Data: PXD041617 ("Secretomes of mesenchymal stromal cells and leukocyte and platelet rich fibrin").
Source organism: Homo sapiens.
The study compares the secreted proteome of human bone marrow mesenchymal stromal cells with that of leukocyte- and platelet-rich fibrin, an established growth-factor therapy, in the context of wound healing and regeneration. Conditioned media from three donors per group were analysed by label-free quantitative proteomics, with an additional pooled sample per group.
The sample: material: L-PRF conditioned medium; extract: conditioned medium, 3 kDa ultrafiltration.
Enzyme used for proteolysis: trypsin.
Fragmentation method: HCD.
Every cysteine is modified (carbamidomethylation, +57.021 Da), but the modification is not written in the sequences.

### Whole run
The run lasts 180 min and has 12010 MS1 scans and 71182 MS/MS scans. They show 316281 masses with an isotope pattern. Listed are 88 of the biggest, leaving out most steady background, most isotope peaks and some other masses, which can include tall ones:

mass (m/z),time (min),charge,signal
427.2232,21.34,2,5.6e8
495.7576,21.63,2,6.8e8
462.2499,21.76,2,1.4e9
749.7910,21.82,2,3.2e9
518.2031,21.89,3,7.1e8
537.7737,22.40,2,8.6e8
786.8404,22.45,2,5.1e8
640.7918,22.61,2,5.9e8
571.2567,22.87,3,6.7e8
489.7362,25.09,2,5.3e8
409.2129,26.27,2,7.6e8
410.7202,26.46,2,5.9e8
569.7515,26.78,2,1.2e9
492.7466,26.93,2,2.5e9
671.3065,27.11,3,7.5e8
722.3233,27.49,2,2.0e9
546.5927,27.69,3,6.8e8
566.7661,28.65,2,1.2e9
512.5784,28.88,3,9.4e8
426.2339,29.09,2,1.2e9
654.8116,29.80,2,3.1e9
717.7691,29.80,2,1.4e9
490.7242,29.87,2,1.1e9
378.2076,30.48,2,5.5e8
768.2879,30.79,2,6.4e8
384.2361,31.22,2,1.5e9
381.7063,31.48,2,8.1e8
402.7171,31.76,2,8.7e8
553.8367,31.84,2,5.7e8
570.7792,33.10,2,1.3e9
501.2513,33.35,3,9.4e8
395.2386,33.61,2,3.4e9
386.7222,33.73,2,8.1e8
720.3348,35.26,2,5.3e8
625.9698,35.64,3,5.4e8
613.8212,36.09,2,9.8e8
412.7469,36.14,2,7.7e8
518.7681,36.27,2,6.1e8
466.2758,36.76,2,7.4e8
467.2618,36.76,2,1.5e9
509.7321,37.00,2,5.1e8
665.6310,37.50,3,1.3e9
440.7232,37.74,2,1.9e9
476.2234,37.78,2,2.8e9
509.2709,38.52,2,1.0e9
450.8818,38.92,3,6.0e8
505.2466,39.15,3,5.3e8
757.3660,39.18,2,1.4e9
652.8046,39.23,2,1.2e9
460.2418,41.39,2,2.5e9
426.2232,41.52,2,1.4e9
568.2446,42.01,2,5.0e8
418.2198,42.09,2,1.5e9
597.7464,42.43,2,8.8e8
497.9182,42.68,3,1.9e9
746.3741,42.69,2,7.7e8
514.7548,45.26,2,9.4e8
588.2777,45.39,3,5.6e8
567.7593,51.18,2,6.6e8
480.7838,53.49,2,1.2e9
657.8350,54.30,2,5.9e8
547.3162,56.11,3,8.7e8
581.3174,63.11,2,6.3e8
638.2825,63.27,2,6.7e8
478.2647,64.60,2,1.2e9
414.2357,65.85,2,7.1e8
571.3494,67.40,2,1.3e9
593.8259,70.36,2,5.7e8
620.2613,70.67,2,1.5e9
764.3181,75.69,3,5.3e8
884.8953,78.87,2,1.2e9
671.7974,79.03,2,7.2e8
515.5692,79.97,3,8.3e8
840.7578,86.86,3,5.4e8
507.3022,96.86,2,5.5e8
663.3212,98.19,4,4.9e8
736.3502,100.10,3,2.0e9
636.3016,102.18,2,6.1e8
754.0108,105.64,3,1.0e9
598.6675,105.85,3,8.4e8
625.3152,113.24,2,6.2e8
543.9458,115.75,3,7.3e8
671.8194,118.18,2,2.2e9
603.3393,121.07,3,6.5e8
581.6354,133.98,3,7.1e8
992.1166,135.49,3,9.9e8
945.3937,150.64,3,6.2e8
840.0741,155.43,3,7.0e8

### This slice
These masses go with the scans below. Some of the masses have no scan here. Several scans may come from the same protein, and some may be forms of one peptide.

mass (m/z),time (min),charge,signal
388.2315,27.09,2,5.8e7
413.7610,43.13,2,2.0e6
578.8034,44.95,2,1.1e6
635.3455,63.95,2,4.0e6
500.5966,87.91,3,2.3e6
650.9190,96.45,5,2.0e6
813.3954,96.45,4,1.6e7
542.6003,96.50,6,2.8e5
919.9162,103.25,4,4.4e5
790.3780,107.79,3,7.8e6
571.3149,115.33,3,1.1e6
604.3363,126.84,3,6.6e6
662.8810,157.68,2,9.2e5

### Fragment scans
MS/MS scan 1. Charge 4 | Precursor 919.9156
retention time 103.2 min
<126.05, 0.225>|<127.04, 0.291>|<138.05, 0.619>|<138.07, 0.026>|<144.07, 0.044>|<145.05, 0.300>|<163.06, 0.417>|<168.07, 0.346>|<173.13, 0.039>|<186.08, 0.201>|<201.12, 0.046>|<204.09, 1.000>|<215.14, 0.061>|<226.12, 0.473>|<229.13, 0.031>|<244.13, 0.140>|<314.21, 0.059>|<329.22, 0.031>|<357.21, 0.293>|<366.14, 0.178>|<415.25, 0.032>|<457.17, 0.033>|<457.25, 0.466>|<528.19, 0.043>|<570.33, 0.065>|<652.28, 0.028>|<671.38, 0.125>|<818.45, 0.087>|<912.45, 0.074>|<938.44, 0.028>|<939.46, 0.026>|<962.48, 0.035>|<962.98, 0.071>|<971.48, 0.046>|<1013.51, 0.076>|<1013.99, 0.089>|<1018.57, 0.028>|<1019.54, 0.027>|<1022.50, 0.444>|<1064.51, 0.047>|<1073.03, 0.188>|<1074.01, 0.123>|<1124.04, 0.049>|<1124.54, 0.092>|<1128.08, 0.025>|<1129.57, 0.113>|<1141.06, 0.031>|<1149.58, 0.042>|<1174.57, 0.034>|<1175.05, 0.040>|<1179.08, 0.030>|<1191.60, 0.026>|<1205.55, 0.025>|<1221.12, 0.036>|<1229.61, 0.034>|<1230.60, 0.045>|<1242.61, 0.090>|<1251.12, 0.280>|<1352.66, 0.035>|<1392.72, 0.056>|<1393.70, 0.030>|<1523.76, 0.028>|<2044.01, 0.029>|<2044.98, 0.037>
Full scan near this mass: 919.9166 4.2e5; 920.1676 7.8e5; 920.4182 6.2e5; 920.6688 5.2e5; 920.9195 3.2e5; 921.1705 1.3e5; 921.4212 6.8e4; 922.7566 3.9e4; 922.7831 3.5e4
Rank 1: TVLTPATNHMGNVTFTIPANR with an N-glycan of about 1419 Da, composition not settled, taking the precursor as the M+2 isotope peak (90%)
Protein: Complement C3 (C3, P01024)
Fragment ions:
138.05 ox HexNAc fragment
144.07 ox HexNAc fragment
168.07 ox HexNAc-2H2O
173.13 a2
186.08 ox HexNAc-H2O
201.12 b2
204.09 ox HexNAc
215.14 int LT
229.13 y4²⁺
314.21 b3
366.14 ox HexHexNAc
415.25 b4
457.25 y4
528.19 ox Hex2HexNAc
570.33 y5
652.28 int PATNHM
671.38 y6
818.45 y7
912.45 y17-NH3²⁺
962.48 y18-H2O²⁺
962.98 y18-H2O²⁺ M+1
971.48 y18²⁺
1018.57 y9
1128.08 Y0²⁺
1229.61 Y1²⁺

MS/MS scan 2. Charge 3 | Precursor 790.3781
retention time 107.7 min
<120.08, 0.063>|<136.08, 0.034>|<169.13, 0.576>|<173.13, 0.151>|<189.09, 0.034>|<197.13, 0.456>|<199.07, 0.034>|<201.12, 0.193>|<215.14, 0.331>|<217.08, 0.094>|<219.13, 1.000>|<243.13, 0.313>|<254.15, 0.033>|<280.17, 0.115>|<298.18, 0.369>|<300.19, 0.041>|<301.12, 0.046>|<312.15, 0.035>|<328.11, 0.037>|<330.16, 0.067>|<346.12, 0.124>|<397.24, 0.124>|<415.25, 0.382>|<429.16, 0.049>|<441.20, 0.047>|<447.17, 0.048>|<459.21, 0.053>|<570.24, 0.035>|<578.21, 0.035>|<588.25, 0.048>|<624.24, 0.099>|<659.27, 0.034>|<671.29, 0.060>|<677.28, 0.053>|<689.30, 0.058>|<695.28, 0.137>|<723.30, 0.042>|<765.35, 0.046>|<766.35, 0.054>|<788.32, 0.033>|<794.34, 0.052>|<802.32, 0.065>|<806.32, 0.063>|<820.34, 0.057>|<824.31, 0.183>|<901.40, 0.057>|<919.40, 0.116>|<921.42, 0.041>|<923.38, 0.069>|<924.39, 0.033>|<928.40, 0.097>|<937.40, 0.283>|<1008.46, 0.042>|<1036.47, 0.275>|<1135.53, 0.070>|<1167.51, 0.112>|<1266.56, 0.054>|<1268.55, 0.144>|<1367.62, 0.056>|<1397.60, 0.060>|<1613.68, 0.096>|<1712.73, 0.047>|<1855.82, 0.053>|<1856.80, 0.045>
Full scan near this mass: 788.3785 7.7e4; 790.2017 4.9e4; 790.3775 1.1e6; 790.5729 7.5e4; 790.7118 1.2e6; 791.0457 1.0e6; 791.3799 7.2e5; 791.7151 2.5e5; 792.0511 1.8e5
Rank 1: LESEETMVLEAHDAQGDVPVTV (90%)
Protein: Complement C3 (C3, P01024)
Fragment ions:
169.13 int VP-CO
189.09 int ES-CO
197.13 int VP
199.07 int ES-H2O
201.12 y2-H2O
215.14 a2
217.08 int ES
219.13 y2
243.13 b2
280.17 int PVT-H2O
298.18 int PVT
300.19 y3-H2O
301.12 int QGD
312.15 b3-H2O
328.11 int ESE-H2O
330.16 b3
346.12 int ESE
397.24 y4-H2O
415.25 y4
441.20 b4-H2O
447.17 int SEET
459.21 b4
570.24 b5-H2O
588.25 b5
671.29 b6-H2O
689.30 b6
802.32 b7-H2O
820.34 b7
901.40 b8-H2O
919.40 b8
928.40 b17²⁺

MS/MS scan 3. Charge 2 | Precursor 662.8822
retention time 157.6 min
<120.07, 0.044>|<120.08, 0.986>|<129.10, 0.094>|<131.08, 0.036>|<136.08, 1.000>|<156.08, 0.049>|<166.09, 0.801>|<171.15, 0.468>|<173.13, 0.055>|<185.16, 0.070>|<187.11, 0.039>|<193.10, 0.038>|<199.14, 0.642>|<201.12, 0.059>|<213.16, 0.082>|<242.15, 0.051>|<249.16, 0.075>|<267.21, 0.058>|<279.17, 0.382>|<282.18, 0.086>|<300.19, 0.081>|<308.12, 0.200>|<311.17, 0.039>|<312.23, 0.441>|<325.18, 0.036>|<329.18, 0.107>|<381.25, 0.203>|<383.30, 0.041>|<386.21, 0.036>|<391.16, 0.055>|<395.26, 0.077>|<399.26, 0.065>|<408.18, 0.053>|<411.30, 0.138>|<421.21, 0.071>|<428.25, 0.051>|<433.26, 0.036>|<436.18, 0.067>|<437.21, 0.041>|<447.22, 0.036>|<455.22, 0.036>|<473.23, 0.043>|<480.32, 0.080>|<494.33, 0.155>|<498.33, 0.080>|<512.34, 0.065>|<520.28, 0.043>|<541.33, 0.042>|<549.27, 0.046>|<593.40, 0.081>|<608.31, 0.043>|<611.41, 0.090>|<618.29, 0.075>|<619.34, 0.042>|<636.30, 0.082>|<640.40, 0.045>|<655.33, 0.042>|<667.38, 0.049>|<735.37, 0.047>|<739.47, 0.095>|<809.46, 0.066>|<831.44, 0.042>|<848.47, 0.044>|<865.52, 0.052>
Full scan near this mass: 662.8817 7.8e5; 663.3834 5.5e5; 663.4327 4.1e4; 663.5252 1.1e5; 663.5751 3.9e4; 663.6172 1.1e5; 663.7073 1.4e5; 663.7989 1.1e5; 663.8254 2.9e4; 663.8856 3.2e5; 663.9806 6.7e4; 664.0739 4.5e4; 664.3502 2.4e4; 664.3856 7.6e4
Rank 1: VVLVSLQSGYLF (99%)
Protein: Complement C3 (C3, P01024)
Fragment ions:
120.08 Imm-F
136.08 Imm-Y
166.09 y1
171.15 a2
173.13 int SL-CO
185.16 int VL-CO
187.11 int VS
199.14 b2
201.12 int SL
213.16 int VL
242.15 int LQ
279.17 y2
282.18 int LVS-H2O
300.19 int LVS
308.12 int SGY
311.17 int SLQ-H2O
312.23 b3
329.18 int SLQ
383.30 a4
386.21 int LQSG
411.30 b4
421.21 int SGYL
428.25 int VSLQ
436.18 int QSGY
480.32 b5-H2O
498.33 b5
593.40 b6-H2O
611.41 b6
739.47 b7
865.52 b9-H2O

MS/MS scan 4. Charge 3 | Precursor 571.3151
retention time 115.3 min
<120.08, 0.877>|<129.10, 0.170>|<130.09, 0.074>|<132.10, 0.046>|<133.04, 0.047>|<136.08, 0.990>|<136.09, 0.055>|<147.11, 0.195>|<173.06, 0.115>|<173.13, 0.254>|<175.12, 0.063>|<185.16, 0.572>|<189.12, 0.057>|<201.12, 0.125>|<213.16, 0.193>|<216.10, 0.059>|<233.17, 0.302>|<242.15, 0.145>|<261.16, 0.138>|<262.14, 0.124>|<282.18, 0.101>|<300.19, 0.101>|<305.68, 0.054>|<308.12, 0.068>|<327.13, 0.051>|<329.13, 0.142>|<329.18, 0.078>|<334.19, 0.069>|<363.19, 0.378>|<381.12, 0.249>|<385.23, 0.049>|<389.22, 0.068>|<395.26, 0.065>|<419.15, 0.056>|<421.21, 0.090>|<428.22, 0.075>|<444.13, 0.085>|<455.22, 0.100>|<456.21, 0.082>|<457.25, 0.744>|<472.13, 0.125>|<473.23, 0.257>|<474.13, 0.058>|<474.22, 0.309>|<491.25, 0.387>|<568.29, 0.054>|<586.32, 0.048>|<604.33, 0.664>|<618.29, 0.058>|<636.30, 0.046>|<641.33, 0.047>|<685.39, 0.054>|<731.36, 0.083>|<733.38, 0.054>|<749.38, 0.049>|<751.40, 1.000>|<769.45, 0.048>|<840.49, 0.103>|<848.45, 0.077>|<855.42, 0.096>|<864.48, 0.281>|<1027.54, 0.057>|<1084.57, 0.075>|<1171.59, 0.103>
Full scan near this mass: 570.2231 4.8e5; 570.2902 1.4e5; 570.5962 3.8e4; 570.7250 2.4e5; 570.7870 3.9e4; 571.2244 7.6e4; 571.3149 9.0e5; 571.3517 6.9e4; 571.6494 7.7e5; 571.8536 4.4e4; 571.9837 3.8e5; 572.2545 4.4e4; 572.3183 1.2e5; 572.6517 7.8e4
Rank 1: LVSLQSGYLFIQTDK (99%)
Protein: Complement C3 (C3, P01024)
Fragment ions:
120.08 Imm-F
129.10 y1-H2O
130.09 y1-NH3
136.08 Imm-Y
147.11 y1
173.13 int SL-CO
185.16 a2
201.12 int SL
213.16 b2
216.10 int QS
233.17 int LF-CO
242.15 int LQ
261.16 int LF
262.14 y2
282.18 b3-H2O
300.19 b3
308.12 int SGY
329.18 int SLQ
363.19 y3
389.22 int FIQ
395.26 b4-H2O
421.21 int SGYL
473.23 y4-H2O
474.22 y4-NH3
491.25 y4
586.32 y5-H2O
604.33 y5
641.33 y11-H2O²⁺
685.39 b7
733.38 y6-H2O
751.40 y6
848.45 b8
864.48 y7
1027.54 y8
1084.57 y9
1171.59 y10

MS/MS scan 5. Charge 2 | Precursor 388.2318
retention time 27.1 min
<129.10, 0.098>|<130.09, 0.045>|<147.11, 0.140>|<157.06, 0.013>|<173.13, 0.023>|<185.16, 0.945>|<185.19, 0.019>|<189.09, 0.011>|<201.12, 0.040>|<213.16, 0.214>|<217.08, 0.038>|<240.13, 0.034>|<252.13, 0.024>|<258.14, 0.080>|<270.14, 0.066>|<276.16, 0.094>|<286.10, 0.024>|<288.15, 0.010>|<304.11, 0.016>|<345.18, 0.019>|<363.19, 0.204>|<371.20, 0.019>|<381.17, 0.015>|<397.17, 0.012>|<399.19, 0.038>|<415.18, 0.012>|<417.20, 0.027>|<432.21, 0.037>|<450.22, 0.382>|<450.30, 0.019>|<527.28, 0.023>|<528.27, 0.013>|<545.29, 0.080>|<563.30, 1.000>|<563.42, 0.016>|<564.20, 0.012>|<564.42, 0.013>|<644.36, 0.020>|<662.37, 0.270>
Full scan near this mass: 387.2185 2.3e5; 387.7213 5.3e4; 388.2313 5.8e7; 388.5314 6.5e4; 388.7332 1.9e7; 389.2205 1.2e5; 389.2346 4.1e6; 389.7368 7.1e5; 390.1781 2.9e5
Rank 1: LVLSSEK (95%)
Protein: Complement C3 (C3, P01024) (or a close relative)
Fragment ions:
129.10 y1-H2O
130.09 y1-NH3
147.11 y1
173.13 int LS-CO
185.16 a2
189.09 int SE-CO
201.12 int LS
213.16 b2
217.08 int SE
258.14 y2-H2O
270.14 int LSS-H2O
276.16 y2
286.10 int SSE-H2O
288.15 int LSS
304.11 int SSE
345.18 y3-H2O
363.19 y3
417.20 int LSSE
432.21 y4-H2O
450.22 y4
545.29 y5-H2O
563.30 y5
644.36 y6-H2O
662.37 y6

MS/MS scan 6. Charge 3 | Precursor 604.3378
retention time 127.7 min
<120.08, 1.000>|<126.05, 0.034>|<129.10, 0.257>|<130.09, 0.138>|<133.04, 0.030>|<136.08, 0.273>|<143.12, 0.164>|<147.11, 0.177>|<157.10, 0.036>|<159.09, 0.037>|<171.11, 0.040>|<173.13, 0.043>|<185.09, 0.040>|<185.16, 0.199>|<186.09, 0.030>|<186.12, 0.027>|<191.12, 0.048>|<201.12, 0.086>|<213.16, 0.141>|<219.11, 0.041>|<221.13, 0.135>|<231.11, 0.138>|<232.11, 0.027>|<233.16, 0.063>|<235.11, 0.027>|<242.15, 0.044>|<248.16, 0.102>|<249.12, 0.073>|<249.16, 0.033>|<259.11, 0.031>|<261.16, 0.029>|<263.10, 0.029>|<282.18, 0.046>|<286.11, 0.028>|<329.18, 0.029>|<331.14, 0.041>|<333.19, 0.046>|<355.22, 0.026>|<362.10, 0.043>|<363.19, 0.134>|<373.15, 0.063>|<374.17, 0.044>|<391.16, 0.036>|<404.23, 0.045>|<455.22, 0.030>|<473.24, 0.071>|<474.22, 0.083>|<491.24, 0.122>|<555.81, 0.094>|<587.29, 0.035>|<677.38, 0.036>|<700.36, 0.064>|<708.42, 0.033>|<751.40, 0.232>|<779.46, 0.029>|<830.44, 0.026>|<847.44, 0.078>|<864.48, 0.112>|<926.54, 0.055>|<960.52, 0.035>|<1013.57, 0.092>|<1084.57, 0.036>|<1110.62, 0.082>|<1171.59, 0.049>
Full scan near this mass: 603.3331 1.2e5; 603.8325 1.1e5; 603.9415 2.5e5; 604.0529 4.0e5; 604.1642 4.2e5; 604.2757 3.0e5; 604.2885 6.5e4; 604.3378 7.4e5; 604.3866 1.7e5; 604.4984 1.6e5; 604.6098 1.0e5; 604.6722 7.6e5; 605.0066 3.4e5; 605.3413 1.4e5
Relative to scan 4, this peptide measures about 99.07 Da heavier. Shared peaks include scan 4's y1, y3, y4, y6, y7, y9 and y10.
Rank 1: VLVSLQSGYLFIQTDK (99%)
Protein: Complement C3 (C3, P01024)
Fragment ions:
120.08 Imm-F
129.10 y1-H2O
130.09 y1-NH3
136.08 Imm-Y
147.11 y1
173.13 int SL-CO
185.16 a2
201.12 int SL
213.16 b2
233.16 int LF-CO
242.15 int LQ
261.16 int LF
329.18 int SLQ
363.19 y3
473.24 y4-H2O
474.22 y4-NH3
491.24 y4
751.40 y6
864.48 y7
1084.57 y9
1171.59 y10

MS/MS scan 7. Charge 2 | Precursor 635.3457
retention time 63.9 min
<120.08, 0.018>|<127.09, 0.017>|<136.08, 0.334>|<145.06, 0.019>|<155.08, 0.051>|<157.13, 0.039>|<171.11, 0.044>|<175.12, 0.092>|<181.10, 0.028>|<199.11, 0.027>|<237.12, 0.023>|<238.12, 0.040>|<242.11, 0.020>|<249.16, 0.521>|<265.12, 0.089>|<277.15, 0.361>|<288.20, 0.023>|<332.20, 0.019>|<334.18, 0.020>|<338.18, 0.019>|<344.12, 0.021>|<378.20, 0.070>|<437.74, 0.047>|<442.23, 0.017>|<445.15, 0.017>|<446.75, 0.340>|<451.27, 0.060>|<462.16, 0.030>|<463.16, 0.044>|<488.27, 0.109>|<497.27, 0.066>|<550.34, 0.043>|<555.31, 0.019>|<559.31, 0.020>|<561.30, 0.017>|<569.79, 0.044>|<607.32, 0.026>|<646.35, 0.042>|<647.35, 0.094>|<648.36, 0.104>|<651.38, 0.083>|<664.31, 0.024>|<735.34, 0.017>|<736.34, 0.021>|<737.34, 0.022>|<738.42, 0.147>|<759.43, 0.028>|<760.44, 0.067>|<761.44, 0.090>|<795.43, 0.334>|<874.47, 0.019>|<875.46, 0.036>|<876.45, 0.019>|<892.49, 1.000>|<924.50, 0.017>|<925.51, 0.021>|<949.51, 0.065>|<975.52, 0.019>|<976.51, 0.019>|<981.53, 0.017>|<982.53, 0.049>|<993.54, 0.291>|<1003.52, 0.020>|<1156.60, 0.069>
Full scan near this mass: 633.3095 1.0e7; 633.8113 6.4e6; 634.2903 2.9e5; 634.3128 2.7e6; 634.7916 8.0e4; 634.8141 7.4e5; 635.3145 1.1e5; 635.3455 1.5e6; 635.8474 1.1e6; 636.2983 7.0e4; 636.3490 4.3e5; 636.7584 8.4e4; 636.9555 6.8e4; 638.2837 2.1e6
Rank 1: IYTPGSTVLYR (99%)
Protein: Complement C3 (C3, P01024)
Fragment ions:
127.09 int PG-CO
136.08 Imm-Y
145.06 int GS
155.08 int PG
171.11 int TP-CO
175.12 y1
181.10 int TP-H2O
199.11 int TP
237.12 int YT-CO
242.11 int PGS
249.16 a2
265.12 int YT
277.15 b2
338.18 y2
378.20 b3
437.74 y8-H2O²⁺
442.23 int PGSTV
446.75 y8²⁺
451.27 y3
488.27 y9-H2O²⁺
497.27 y9²⁺
550.34 y4
555.31 int PGSTVL
569.79 y10-H2O²⁺
651.38 y5
738.42 y6
795.43 y7
874.47 y8-H2O
875.46 y8-NH3
892.49 y8
975.52 y9-H2O
976.51 y9-NH3
993.54 y9
1156.60 y10

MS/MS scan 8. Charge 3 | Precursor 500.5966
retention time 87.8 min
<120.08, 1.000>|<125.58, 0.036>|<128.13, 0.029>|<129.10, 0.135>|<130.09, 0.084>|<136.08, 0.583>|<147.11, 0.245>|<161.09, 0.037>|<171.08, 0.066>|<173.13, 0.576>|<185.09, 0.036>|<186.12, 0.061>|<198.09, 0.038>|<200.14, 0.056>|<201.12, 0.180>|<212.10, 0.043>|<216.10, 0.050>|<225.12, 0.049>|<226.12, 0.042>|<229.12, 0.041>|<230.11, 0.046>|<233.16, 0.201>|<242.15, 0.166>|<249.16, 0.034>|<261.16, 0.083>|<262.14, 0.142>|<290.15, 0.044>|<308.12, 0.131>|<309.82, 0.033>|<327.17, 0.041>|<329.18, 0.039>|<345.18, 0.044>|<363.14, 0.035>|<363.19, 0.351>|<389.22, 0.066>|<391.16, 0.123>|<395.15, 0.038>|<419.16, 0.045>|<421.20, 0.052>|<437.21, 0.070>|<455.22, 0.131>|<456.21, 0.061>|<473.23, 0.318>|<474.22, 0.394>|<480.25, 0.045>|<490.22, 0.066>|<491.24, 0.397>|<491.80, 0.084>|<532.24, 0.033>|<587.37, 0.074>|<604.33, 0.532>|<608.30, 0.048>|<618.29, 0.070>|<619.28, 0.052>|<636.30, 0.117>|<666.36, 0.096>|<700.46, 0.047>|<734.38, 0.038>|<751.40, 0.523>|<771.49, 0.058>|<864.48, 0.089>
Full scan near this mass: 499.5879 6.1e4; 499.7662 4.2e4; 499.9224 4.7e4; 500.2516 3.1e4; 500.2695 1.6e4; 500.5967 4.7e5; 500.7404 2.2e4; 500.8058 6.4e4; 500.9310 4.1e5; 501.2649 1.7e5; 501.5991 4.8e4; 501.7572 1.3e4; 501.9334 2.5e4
Against scan 4, this peptide measures about 212.16 Da lighter. Shared peaks include scan 4's y1, y2, y3, y4, y5, y6 and y7. Moved by the same mass: scan 4's b7 to 473.23 (b5 here), b8 to 636.30 (b6 here).
Rank 1: SLQSGYLFIQTDK (99%)
Protein: Complement C3 (C3, P01024)
Fragment ions:
120.08 Imm-F
129.10 y1-H2O
130.09 y1-NH3
136.08 Imm-Y
147.11 y1
173.13 a2
198.09 int QS-H2O
201.12 b2
212.10 int QT-H2O
216.10 int QS
230.11 int QT
233.16 int LF-CO
242.15 int LQ
261.16 int LF
262.14 y2
308.12 int SGY
329.18 b3
345.18 y3-H2O
363.19 y3
389.22 int FIQ
421.20 int SGYL
455.22 b5-H2O
456.21 b5-NH3
473.23 b5
474.22 y4-NH3
491.24 y4
604.33 y5
618.29 b6-H2O
619.28 b6-NH3
636.30 b6
734.38 y6-NH3
751.40 y6
864.48 y7

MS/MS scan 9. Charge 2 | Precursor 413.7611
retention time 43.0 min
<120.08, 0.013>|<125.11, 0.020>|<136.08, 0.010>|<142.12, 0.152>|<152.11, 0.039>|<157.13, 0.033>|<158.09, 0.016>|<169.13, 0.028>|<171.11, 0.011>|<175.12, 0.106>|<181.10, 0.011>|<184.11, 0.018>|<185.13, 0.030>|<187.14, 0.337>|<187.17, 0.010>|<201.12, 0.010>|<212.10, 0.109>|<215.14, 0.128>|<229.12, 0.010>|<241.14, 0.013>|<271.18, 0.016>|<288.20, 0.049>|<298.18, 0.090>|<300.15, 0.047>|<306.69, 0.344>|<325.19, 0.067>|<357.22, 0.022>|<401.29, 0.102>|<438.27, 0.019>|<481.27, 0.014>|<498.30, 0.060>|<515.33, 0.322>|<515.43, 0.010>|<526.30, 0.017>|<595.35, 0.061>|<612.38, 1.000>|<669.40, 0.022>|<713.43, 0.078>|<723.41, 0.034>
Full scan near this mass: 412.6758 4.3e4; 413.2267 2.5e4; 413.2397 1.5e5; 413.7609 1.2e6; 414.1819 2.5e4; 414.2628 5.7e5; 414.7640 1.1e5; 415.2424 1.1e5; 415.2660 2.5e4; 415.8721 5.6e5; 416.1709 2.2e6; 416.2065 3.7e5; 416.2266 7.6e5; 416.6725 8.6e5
Rank 1: ITPNILR (99%)
Protein: Complement C3 (C3, P01024)
Fragment ions:
158.09 y1-NH3
175.12 y1
184.11 int PN-CO
187.14 a2
212.10 int PN
215.14 b2
271.18 y2-NH3
288.20 y2
298.18 y5-NH3²⁺
306.69 y5²⁺
325.19 int PNI
357.22 y6²⁺
401.29 y3
438.27 int PNIL
498.30 y4-NH3
515.33 y4
595.35 y5-NH3
612.38 y5
713.43 y6

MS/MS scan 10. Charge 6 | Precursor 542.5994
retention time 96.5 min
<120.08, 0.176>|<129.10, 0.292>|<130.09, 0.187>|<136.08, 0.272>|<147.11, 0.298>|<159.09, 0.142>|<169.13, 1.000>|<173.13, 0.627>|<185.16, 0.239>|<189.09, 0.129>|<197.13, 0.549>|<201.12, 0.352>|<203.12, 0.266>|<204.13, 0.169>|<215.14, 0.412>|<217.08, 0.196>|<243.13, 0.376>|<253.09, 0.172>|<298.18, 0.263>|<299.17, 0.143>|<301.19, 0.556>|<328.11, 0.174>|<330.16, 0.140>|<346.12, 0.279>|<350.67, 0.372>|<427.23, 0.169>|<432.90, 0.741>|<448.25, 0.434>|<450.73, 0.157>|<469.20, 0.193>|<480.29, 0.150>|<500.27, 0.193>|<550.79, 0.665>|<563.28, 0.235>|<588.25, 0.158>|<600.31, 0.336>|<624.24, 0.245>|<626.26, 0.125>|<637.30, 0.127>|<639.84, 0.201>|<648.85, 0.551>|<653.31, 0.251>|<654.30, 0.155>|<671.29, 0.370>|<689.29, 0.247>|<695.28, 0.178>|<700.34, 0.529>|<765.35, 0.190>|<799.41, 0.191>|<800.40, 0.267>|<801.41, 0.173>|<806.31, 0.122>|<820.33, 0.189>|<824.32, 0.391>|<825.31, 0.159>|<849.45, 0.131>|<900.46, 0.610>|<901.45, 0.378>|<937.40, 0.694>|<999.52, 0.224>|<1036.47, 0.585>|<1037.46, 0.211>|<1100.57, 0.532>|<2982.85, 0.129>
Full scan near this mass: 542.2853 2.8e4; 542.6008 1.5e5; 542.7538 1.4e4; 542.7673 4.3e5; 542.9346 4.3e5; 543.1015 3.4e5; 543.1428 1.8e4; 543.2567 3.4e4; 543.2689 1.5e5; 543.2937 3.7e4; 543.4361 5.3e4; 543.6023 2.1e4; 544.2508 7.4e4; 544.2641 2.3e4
Against scan 2, this peptide measures about 881.44 Da heavier. Shared peaks include scan 2's b2, b3, b5, b6 and b7. Shifted by that mass: that scan's y2 to 1100.57 (y10 here).
Rank 1: LESEETMVLEAHDAQGDVPVTVTVHDFPGK (99%)
Protein: Complement C3 (C3, P01024)
Fragment ions:
120.08 Imm-F
129.10 y1-H2O
130.09 y1-NH3
147.11 y1
169.13 int VP-CO
173.13 int VT-CO
189.09 int ES-CO
197.13 int VP
201.12 int VT
204.13 y2
215.14 a2
217.08 int ES
243.13 b2
253.09 int HD
298.18 int PVT
301.19 y3
328.11 int ESE-H2O
330.16 b3
346.12 int ESE
350.67 y6²⁺
432.90 y12³⁺
448.25 y4
450.73 y8²⁺
500.27 y9²⁺
550.79 y10²⁺
563.28 y5
588.25 b5
639.84 y12-H2O²⁺
648.85 y12²⁺
671.29 b6-H2O
689.29 b6
700.34 y6
799.41 y7
820.33 b7
900.46 y8
999.52 y9
1100.57 y10

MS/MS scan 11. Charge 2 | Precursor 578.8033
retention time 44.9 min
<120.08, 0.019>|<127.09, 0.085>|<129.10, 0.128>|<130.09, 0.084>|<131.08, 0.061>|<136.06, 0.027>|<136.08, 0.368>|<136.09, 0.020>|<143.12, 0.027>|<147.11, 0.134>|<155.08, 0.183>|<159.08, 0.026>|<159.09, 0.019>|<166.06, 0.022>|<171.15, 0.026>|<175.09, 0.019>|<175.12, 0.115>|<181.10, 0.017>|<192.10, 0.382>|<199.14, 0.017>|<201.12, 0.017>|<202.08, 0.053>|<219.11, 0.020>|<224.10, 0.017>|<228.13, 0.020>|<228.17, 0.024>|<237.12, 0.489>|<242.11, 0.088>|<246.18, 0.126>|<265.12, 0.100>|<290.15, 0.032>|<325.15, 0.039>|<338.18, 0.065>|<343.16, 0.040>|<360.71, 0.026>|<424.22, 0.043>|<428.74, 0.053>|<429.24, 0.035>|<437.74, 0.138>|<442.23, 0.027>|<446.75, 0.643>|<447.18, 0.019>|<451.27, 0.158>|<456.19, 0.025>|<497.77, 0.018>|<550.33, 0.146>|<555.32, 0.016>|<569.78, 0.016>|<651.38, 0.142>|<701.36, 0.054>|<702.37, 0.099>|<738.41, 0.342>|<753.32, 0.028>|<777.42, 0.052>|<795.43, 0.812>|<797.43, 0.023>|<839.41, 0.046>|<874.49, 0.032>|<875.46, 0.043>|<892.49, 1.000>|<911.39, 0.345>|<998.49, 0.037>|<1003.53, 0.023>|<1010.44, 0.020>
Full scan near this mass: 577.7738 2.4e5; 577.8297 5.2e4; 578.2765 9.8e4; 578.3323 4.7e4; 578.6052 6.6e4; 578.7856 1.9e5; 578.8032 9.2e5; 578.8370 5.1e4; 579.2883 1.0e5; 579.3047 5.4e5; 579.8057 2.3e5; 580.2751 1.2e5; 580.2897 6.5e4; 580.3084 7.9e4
Relative to scan 7, this peptide measures about 113.08 Da lighter. The peaks in common include that scan's y2, y3, y4, y5, y6, y7, y8 and y8²⁺. Shifted by that mass: scan 7's b3 to 265.12 (b2 here).
Rank 1: YTPGSTVLYR (99%)
Protein: Complement C3 (C3, P01024)
Fragment ions:
127.09 int PG-CO
136.08 Imm-Y
155.08 int PG
175.12 y1
201.12 int TV
224.10 int PGS-H2O
237.12 a2
242.11 int PGS
265.12 b2
338.18 y2
343.16 int TPGS
360.71 y6-H2O²⁺
437.74 y8-H2O²⁺
442.23 int PGSTV
446.75 y8²⁺
451.27 y3
550.33 y4
555.32 int PGSTVL
651.38 y5
738.41 y6
777.42 y7-H2O
795.43 y7
874.49 y8-H2O
875.46 y8-NH3
892.49 y8

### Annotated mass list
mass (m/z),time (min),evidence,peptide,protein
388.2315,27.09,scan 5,LVLSSEK,C3 (or a close relative)
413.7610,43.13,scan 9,ITPNILR,C3
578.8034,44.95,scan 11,YTPGSTVLYR,C3
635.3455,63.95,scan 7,IYTPGSTVLYR,C3
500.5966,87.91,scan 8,SLQSGYLFIQTDK,C3
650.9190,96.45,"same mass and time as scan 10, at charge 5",LESEETMVLEAHDAQGDVPVTVTVHDFPGK,C3
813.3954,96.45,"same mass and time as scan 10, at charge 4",LESEETMVLEAHDAQGDVPVTVTVHDFPGK,C3
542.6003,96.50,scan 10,LESEETMVLEAHDAQGDVPVTVTVHDFPGK,C3
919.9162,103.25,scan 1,"TVLTPATNHMGNVTFTIPANR carrying about 1419 Da of N-glycan of unsettled composition, taking the precursor as the M+2 isotope peak",C3
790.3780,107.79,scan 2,LESEETMVLEAHDAQGDVPVTV,C3
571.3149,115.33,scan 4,LVSLQSGYLFIQTDK,C3
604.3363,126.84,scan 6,VLVSLQSGYLFIQTDK,C3
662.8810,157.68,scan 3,VVLVSLQSGYLF,C3

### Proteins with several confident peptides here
- Scans 1, 2, 3, 4, 5, 6, 7, 8, 9, 10 and 11: 11 peptides of Complement C3 (C3, P01024). These scans cover residues 29-65, 67-94, 120-136 and 138-148 of its 1663 residues. 1 of the peptides could also come from a close relative.